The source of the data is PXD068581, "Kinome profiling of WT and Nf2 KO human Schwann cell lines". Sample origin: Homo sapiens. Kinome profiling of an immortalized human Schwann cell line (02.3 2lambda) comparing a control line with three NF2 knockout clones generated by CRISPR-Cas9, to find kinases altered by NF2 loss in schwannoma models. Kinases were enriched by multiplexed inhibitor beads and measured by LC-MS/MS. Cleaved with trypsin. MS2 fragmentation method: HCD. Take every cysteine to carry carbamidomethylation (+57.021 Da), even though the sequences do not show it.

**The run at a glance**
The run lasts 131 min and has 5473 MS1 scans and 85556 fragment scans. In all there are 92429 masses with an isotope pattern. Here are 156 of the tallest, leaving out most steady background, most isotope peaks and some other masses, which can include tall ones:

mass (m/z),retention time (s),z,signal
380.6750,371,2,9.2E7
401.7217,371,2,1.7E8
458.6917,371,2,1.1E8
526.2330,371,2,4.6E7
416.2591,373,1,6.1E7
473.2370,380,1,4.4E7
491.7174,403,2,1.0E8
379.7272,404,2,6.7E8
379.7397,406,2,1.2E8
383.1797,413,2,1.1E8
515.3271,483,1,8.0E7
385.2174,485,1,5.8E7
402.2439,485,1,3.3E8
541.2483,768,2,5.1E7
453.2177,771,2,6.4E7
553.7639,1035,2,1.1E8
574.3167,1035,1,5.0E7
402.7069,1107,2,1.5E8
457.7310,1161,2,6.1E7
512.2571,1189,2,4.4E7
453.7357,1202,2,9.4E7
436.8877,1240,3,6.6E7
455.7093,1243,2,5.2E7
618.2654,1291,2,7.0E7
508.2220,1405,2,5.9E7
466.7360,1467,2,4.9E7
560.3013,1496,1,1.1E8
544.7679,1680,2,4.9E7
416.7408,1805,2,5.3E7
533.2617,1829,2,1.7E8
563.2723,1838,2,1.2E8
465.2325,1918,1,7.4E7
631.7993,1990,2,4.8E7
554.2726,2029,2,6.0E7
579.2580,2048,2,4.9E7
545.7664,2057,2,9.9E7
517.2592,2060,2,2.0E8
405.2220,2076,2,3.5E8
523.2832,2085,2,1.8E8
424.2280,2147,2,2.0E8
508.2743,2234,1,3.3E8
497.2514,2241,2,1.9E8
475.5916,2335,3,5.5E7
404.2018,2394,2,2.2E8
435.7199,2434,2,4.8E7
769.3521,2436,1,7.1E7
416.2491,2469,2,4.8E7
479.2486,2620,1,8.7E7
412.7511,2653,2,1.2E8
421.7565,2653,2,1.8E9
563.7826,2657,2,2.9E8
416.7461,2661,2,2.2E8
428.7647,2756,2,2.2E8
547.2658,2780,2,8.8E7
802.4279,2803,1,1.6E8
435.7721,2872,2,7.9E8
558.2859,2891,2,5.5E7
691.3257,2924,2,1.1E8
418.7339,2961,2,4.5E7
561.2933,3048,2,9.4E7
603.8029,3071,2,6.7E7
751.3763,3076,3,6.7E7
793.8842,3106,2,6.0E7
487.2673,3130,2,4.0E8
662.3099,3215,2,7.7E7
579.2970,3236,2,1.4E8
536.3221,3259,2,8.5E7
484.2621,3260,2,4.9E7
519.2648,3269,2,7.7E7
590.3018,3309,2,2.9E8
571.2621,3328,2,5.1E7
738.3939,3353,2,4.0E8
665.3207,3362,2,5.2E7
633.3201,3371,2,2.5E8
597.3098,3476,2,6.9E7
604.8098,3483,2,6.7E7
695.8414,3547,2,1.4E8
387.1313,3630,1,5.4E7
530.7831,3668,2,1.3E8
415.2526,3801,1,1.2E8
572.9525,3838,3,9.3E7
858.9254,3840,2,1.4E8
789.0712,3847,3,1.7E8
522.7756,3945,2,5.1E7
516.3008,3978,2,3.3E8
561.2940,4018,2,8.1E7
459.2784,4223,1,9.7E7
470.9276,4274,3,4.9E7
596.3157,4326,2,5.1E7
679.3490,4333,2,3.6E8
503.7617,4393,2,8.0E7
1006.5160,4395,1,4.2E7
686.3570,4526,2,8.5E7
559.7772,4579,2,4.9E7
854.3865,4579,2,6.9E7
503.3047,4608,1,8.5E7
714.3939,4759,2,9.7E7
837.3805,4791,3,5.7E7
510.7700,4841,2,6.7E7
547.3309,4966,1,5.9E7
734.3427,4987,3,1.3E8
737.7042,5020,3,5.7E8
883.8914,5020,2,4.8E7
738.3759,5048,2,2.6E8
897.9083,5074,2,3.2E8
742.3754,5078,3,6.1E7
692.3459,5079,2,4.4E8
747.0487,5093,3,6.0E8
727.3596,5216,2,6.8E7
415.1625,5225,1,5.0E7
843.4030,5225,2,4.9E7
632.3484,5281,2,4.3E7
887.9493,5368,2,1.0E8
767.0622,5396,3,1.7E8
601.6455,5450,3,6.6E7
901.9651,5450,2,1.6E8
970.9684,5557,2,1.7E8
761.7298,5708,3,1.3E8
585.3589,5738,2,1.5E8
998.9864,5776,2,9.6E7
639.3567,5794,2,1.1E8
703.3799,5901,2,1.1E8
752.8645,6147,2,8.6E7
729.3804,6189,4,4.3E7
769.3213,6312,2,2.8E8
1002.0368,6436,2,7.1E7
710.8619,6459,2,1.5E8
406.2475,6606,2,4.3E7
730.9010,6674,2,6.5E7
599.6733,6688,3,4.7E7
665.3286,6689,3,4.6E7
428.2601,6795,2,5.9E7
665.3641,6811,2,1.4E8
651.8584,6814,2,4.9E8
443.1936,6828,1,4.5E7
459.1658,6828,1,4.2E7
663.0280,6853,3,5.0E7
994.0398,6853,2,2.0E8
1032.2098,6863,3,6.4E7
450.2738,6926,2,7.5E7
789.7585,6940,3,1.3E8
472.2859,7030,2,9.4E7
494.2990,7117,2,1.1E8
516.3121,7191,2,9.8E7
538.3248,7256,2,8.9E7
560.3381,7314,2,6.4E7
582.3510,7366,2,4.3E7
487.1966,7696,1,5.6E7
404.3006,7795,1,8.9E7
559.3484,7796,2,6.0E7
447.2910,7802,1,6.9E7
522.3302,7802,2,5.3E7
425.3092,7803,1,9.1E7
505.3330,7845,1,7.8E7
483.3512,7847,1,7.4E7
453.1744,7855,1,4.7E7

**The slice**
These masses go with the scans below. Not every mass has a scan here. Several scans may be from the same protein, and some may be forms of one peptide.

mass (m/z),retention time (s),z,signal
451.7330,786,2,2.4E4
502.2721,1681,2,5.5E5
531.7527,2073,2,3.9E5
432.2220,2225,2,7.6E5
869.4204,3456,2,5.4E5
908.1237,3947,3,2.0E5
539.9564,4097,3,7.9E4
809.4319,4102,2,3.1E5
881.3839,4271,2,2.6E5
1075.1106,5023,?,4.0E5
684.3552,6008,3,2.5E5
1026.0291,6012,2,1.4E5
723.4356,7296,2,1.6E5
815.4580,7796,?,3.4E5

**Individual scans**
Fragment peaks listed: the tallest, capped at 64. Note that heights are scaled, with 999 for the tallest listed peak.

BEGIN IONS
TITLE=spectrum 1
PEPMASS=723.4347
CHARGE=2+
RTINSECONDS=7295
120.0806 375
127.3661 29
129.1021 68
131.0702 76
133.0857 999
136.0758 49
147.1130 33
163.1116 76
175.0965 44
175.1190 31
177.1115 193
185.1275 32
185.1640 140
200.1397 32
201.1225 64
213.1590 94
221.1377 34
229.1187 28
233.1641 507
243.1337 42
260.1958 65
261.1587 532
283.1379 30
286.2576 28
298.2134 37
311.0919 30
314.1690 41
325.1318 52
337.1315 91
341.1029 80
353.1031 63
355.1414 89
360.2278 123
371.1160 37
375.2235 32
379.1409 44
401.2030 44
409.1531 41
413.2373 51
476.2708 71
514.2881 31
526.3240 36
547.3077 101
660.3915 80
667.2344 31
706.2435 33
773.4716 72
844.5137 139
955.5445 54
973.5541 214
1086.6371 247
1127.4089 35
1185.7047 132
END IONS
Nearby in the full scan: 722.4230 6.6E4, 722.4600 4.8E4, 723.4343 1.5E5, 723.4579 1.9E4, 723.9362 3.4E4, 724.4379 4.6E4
Suggested sequence: FLVIEAILATDLK, probability 0.99
Peaks accounted for: 261.16 is b2; 233.16 is a2; 120.08 is imm(F); 1086.64 is y10; 973.55 is y9; 185.16 is int. LV-CO; 844.51 is y8; 1185.70 is y11; 360.23 is b3; 547.31 is y5; 213.16 is int. LV; 660.39 is y6; 773.47 is y7; 476.27 is y4; 129.10 is y1-H2O; 260.20 is y2; 201.12 is int. DL-CO; 955.54 is y9-H2O; 413.24 is int. VIEA; 401.20 is int. LATD; 243.13 is int. IE; 314.17 is int. IEA; 298.21 is int. AIL; 147.11 is y1; 185.13 is int. AI; 375.22 is y3; 229.12 is int. DL

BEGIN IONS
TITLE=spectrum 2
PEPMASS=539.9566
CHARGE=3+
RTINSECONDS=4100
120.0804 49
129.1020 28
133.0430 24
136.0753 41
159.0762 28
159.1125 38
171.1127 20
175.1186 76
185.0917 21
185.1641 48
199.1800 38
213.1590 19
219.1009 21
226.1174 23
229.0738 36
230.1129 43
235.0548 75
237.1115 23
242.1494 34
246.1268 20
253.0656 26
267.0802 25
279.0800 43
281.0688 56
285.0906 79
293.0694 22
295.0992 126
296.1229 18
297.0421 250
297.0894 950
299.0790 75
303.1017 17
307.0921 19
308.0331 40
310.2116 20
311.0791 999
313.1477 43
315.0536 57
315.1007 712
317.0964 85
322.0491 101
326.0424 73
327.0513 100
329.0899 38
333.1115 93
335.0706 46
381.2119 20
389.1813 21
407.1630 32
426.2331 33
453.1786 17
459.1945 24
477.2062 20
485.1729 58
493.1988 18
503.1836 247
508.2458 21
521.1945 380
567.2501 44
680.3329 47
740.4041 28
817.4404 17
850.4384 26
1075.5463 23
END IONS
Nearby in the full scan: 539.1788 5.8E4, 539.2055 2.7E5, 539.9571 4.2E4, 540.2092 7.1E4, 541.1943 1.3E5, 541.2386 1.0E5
Suggested sequence: LVATSAPQAVLYNDR, probability 0.65; alternatively anything else, probability 0.35
Peaks accounted for: 175.12 is y1; 185.16 is a2; 680.33 is y5; 567.25 is y4; 136.08 is imm(Y); 850.44 is y7; 1075.55 is y9; 213.16 is b2

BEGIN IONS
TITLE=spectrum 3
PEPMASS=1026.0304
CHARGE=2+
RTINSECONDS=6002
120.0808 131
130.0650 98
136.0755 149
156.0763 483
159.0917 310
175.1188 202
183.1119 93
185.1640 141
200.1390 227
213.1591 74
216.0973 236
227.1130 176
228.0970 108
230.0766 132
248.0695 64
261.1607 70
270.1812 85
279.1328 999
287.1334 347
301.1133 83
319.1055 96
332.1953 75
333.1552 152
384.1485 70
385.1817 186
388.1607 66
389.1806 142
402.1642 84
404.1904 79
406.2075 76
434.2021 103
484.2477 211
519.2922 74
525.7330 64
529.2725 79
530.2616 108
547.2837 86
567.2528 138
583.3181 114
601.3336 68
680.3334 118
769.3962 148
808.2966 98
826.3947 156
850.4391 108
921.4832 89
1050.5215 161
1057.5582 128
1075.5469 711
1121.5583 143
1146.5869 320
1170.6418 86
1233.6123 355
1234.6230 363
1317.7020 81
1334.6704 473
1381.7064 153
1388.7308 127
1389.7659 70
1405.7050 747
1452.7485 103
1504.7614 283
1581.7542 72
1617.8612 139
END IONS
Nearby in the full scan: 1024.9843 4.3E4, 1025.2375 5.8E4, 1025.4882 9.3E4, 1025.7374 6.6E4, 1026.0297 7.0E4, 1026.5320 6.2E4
Suggested sequence: TNAFLVATSAPQAVLYNDR, probability 0.99
Peaks accounted for: 1405.71 is y13; 1075.55 is y9; 1334.67 is y12; 1234.62 is y11 13C; 1233.61 is y11; 287.13 is b3; 1146.59 is y10; 1504.76 is y14; 216.10 is b2; 175.12 is y1; 333.16 is int. NAF; 136.08 is imm(Y); 185.16 is int. LV-CO; 1617.86 is y15; 567.25 is y4; 230.08 is int. ND; 120.08 is imm(F); 680.33 is y5; 850.44 is y7; 530.26 is b5-NH3; 434.20 is b4; 547.28 is b5; 529.27 is b5-H2O; 404.19 is y3; 406.21 is a4; 332.20 is int. AFL; 519.29 is a5; 213.16 is int. LV; 261.16 is int. FL

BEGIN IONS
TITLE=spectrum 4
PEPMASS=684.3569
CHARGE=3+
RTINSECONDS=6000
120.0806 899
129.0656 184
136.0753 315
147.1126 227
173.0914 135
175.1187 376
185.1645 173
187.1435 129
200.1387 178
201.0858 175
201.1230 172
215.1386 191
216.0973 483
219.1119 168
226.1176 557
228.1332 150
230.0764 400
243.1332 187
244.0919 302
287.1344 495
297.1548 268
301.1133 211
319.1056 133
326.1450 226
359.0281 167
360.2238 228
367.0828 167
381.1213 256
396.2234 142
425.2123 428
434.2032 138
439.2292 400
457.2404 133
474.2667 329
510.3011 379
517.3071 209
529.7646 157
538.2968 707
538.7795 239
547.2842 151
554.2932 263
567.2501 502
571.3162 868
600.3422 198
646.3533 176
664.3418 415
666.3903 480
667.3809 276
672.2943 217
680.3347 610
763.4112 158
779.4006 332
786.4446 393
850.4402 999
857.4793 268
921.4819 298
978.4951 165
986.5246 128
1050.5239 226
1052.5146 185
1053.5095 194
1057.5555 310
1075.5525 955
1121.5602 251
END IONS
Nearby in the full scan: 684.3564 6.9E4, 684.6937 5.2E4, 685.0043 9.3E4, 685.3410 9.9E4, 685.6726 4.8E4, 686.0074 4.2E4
The same neutral mass as scan 3, at another charge and at about the same time. Recurring here: that scan's b3, b4, b5, y1, y4, y5, y7 and y9.
Suggested sequence: TNAFLVATSAPQAVLYNDR, probability 0.99
Peaks accounted for: 850.44 is y7; 1075.55 is y9; 120.08 is imm(F); 680.33 is y5; 567.25 is y4; 287.13 is b3; 216.10 is b2; 175.12 is y1; 779.40 is y6; 136.08 is imm(Y); 297.15 is int. APQ; 646.35 is b6; 978.50 is y8; 529.76 is y9-NH3++; 547.28 is b5; 396.22 is int. PQAV; 434.20 is b4
Probably mixed in: NDATAQAFLAEASVM[Oxidation]TQLR, charge 3, m/z 685.00; its peaks: 230.08 is b2; 301.11 is b3; 517.31 is y4; 664.34 is y5; 672.29 is b7; 763.41 is y6; 921.48 is y8; 1050.52 is y9; 1121.56 is y10

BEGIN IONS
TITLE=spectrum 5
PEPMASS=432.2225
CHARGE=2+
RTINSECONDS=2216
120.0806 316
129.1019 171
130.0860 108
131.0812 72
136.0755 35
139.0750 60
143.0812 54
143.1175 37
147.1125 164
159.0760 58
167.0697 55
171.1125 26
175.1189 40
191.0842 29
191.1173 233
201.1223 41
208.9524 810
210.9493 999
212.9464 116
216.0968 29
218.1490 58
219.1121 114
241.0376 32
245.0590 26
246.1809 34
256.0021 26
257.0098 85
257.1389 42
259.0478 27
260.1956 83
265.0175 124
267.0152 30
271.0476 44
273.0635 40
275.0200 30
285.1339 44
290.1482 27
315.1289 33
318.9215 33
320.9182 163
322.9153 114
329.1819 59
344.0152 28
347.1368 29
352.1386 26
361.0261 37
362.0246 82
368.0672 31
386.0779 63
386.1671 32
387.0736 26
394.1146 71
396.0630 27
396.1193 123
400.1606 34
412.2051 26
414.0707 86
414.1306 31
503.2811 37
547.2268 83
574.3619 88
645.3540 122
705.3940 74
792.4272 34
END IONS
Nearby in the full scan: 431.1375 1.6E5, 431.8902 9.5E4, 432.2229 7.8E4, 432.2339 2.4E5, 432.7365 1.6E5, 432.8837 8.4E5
Suggested sequence: HFDFVAK, probability 0.98
Peaks accounted for: 120.08 is imm(F); 129.10 is y1-H2O; 147.11 is y1; 130.09 is y1-NH3; 547.23 is b4; 218.15 is y2; 285.13 is b2; 257.14 is a2; 201.12 is y2-NH3; 400.16 is b3

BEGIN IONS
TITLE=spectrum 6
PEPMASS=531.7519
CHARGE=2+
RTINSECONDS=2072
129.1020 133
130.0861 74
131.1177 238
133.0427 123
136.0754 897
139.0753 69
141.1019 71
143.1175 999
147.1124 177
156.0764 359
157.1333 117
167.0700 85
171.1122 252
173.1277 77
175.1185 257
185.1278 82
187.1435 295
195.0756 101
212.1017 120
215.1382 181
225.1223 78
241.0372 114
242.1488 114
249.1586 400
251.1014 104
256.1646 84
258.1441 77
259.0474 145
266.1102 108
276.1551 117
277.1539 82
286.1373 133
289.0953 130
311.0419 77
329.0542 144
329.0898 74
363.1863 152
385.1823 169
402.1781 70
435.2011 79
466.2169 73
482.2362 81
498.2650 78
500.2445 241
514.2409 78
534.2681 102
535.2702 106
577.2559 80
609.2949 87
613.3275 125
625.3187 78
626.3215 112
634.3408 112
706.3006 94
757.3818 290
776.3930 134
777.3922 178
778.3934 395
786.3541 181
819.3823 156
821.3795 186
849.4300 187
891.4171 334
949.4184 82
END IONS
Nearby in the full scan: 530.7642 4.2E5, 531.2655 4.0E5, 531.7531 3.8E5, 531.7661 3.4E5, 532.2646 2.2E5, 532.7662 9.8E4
Suggested sequence: IYCQITQH, probability 0.95
Peaks accounted for: 136.08 is imm(Y); 249.16 is a2; 156.08 is y1; 786.35 is y6; 385.18 is y3; 133.04 is imm(C(cam)); 626.32 is y5; 609.29 is y5-NH3; 949.42 is y7; 277.15 is b2; 498.27 is y4; 402.18 is int. CQI

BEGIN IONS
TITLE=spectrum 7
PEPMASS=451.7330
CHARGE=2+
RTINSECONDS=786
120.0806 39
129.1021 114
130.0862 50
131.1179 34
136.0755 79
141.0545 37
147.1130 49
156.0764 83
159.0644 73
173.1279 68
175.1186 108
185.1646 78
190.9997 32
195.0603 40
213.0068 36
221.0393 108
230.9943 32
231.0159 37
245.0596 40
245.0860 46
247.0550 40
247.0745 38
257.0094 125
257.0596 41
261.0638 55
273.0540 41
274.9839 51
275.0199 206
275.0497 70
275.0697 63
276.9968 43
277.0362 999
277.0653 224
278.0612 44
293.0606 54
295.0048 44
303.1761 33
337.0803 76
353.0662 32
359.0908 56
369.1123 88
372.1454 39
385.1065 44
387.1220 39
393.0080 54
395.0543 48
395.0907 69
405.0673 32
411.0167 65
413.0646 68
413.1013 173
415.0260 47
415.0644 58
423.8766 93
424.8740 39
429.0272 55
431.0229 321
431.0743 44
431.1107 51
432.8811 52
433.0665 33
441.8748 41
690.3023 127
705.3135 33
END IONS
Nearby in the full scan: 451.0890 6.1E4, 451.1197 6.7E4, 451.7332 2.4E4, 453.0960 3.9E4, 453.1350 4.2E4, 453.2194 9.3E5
Suggested sequence: VIEEEQR, probability 0.90
Peaks accounted for: 690.30 is y5; 175.12 is y1; 185.16 is a2; 303.18 is y2

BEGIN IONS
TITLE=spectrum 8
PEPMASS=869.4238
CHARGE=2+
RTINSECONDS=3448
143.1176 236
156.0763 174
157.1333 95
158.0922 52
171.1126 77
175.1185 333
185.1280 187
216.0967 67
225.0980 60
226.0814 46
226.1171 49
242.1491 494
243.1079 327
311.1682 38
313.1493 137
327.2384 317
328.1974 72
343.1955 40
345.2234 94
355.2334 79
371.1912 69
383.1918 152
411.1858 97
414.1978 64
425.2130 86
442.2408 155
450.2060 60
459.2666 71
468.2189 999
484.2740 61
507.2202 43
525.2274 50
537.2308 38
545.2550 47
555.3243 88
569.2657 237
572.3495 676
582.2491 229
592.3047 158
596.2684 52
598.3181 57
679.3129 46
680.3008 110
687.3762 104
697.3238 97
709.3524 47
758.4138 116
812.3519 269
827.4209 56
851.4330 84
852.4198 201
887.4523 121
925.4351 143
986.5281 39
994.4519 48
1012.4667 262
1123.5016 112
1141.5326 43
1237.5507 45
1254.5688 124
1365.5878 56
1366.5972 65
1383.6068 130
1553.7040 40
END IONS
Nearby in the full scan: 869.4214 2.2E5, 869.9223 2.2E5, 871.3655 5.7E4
Suggested sequence: LAGIENQSLDQTPQSH, probability 0.99
Peaks accounted for: 468.22 is y4; 242.15 is b3; 243.11 is y2; 327.24 is a4; 812.35 is y7; 1012.47 is y9; 569.27 is y5; 143.12 is int. GI-CO; 185.13 is b2; 156.08 is y1; 925.44 is y8; 313.15 is int. PQS; 1383.61 is y12; 1254.57 is y11; 1123.50 is y10-NH3; 680.30 is y6-NH3; 697.32 is y6; 157.13 is a2; 355.23 is b4; 171.11 is int. GI; 371.19 is int. AGIE; 216.10 is int. QS; 1366.60 is y12-H2O 13C; 414.20 is int. GIEN; 484.27 is b5; 225.10 is y2-H2O; 450.21 is y4-H2O; 598.32 is b6; 1365.59 is y12-H2O; 226.12 is int. PQ; 994.45 is y9-H2O; 709.35 is b7-NH3; 679.31 is y6-H2O; 1237.55 is y11-NH3; 1553.70 is y14

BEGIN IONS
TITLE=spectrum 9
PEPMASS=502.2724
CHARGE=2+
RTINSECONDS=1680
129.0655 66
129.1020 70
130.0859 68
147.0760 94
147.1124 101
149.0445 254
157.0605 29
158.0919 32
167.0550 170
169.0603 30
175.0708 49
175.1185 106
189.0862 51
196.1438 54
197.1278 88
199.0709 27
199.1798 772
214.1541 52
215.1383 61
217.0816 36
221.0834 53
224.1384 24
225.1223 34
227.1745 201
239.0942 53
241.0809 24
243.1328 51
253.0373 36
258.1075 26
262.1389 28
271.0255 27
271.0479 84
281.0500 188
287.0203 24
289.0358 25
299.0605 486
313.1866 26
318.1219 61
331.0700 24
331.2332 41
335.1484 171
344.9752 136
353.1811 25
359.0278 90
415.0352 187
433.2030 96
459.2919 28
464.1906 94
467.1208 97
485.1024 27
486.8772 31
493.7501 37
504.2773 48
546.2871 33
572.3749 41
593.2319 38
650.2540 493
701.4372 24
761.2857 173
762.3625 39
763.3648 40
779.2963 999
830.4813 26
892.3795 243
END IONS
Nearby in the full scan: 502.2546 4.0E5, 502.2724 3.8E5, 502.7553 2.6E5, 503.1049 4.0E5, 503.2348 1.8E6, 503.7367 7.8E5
Suggested sequence: SSEQIQAIK, probability 0.80; alternatively anything else, probability 0.20
Peaks accounted for: 147.11 is y1; 147.08 is a2; 129.10 is y1-H2O; 130.09 is y1-NH3; 175.07 is b2; 572.37 is y5; 331.23 is y3; 157.06 is b2-H2O; 459.29 is y4

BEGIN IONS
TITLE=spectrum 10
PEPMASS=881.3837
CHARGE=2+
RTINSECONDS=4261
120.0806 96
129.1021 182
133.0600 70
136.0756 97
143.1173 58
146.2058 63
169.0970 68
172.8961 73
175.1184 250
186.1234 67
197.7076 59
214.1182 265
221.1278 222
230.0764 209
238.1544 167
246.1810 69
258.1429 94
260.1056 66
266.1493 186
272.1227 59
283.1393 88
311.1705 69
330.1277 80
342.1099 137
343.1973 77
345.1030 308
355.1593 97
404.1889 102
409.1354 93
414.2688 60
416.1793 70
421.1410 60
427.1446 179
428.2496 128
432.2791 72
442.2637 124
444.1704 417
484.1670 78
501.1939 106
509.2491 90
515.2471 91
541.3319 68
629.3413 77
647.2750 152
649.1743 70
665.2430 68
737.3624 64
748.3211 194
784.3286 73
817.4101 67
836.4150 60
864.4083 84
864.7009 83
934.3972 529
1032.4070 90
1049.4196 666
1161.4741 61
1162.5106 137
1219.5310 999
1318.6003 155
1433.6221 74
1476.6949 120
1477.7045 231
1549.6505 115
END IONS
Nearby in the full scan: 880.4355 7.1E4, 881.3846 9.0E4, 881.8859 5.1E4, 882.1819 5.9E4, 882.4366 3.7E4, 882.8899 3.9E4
Suggested sequence: VNDDVGIDWTNENDR, probability 0.99
Peaks accounted for: 1219.53 is y10; 1049.42 is y8; 934.40 is y7; 444.17 is b4; 345.10 is int. NDD; 214.12 is b2; 175.12 is y1; 230.08 is int. ND; 748.32 is y6; 427.14 is b4-NH3; 1318.60 is y11; 647.28 is y5; 1162.51 is y9; 404.19 is y3; 1032.41 is y8-NH3; 330.13 is int. DDV; 1433.62 is y12; 416.18 is a4; 186.12 is a2; 272.12 is int. DVG

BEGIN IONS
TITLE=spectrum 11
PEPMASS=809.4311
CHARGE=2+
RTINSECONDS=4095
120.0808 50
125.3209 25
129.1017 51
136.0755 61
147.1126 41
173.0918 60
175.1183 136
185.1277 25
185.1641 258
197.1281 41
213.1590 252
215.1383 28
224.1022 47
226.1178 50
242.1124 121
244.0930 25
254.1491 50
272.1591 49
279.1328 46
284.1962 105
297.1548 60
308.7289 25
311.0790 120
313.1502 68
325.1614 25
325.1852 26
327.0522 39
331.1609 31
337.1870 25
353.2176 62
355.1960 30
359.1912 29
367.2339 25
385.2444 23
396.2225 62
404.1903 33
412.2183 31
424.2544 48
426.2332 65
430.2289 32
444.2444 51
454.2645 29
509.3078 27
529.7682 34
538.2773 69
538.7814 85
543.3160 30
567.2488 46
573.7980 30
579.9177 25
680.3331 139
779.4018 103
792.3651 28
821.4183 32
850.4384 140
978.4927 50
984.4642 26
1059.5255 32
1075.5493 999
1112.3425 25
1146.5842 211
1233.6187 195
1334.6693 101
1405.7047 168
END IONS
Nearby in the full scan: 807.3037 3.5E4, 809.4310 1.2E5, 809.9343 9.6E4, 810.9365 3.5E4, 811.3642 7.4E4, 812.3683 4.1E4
Compared with scan 3, the neutral mass is about 433.20 Da lighter. Recurring here: scan 3's y4, y5, y7, y9, y10, y11, y12 and y13.
Suggested sequence: LVATSAPQAVLYNDR, probability 0.99
Peaks accounted for: 1075.55 is y9; 185.16 is a2; 213.16 is b2; 1146.58 is y10; 1233.62 is y11; 1405.70 is y13; 850.44 is y7; 680.33 is y5; 175.12 is y1; 284.20 is b3; 779.40 is y6; 1334.67 is y12; 538.78 is y9++ 13C; 538.28 is y9++; 396.22 is int. PQAV; 136.08 is imm(Y); 173.09 is int. AT; 297.15 is int. APQ; 226.12 is int. PQ; 978.49 is y8; 254.15 is int. VAT-H2O; 272.16 is int. VAT; 567.25 is y4; 529.77 is y9-NH3++; 404.19 is y3; 331.16 is int. ATSA; 543.32 is b6; 573.80 is y10++; 359.19 is int. VATS; 454.26 is b5-H2O; 509.31 is int. PQAVL; 367.23 is b4-H2O; 385.24 is b4

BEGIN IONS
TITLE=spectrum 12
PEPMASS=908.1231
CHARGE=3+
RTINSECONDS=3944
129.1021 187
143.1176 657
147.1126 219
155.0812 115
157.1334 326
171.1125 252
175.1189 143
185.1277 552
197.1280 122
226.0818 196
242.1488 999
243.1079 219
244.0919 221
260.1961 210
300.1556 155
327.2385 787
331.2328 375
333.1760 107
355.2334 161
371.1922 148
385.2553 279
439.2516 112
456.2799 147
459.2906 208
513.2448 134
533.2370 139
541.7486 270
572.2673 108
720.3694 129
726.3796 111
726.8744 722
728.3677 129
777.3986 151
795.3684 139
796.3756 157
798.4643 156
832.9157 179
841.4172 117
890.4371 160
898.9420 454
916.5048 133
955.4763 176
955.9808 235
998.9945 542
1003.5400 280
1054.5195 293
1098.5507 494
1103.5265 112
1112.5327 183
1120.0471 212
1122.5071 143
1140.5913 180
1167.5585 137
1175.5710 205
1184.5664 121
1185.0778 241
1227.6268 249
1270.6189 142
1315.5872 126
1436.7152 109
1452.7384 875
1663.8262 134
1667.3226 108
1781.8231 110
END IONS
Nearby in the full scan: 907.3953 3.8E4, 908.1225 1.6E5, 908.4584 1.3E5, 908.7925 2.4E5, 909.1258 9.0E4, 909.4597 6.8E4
Against scan 8, this peptide measures about 984.51 Da heavier. Shared peaks include that scan's b2, b3 and b4. Shifted by that mass: that scan's y1 to 1140.59 (y10 here), y2 to 1227.63 (y11 here), y4 to 1452.74 (y13 here).
Suggested sequence: LAGIENQSLDQTPQSHSSEQIQAIK, probability 0.99
Peaks accounted for: 242.15 is b3; 1452.74 is y13; 327.24 is a4; 726.87 is y13++; 143.12 is int. GI-CO; 185.13 is b2; 998.99 is y18++; 898.94 is y16++; 331.23 is y3; 157.13 is a2; 1054.52 is y19-NH3++; 1003.54 is y9; 171.11 is int. GI; 1227.63 is y11; 1185.08 is y21++ 13C; 955.98 is y17++ 13C; 244.09 is int. EN; 147.11 is y1; 243.11 is int. NQ; 1120.05 is y20++; 260.20 is y2; 459.29 is y4; 1175.57 is y21-H2O++; 226.08 is int. EN-H2O; 129.10 is y1-H2O; 1140.59 is y10; 832.92 is y15-NH3++; 955.48 is y17++; 355.23 is b4; 890.44 is y16-NH3++; 796.38 is b8-NH3; 300.16 is int. GIE; 777.40 is y14++; 371.19 is int. EQI; 1270.62 is b12; 1663.83 is y15-H2O; 916.50 is y8; 1184.57 is y21++; 841.42 is y15++; 726.38 is b7

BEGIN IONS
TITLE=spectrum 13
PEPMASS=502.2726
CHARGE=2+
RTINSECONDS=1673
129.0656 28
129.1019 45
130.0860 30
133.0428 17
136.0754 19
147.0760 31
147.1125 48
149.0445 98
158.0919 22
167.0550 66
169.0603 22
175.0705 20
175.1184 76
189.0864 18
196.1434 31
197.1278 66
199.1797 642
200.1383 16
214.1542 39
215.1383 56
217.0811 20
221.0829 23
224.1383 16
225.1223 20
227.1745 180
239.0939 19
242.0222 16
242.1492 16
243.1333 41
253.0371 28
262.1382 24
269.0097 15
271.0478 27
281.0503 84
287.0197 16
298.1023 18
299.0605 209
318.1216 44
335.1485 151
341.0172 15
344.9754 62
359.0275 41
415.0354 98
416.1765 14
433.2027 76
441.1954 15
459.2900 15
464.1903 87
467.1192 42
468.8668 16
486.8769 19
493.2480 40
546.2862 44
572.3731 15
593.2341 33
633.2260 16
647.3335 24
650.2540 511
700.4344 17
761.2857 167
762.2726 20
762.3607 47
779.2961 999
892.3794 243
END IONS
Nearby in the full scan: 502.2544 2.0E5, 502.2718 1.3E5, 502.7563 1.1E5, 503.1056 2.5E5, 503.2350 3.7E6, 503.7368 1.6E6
Suggested sequence: SSEQIQAIK, probability 0.75; alternatively anything else, probability 0.25
Peaks accounted for: 147.11 is y1; 129.10 is y1-H2O; 147.08 is a2; 130.09 is y1-NH3; 175.07 is b2; 700.43 is y6; 572.37 is y5; 459.29 is y4

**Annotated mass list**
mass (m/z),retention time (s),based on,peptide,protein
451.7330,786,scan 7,VIEEEQR,PDE3A
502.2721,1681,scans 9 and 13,SSEQIQAIK (uncertain),"PDE3A, if the peptide is right"
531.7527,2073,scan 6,IYCQITQH,PDE3A
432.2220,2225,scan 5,HFDFVAK,PDE3A
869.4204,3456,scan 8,LAGIENQSLDQTPQSH,PDE3A
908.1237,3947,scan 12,LAGIENQSLDQTPQSHSSEQIQAIK,PDE3A
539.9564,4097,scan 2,LVATSAPQAVLYNDR (uncertain),"PDE3A, if the peptide is right"
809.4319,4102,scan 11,LVATSAPQAVLYNDR,PDE3A
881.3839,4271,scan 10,VNDDVGIDWTNENDR,PDE3A
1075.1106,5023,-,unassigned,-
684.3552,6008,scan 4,TNAFLVATSAPQAVLYNDR,PDE3A
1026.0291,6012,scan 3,TNAFLVATSAPQAVLYNDR,PDE3A
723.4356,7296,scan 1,FLVIEAILATDLK,PDE3A (or a close relative)
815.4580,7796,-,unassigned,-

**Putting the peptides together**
- Scans 1, 3, 4, 5, 6, 7, 8, 10, 11 and 12: 9 peptides of cGMP-inhibited 3',5'-cyclic phosphodiesterase 3A (PDE3A, Q14432). These scans cover residues 844-862, 899-911, 913-919, 924-938, 1071-1078 and 1089-1120 of its 1141 residues. 1 of the peptides could also come from a close relative. Scans 2, 9 and 13 may belong here too.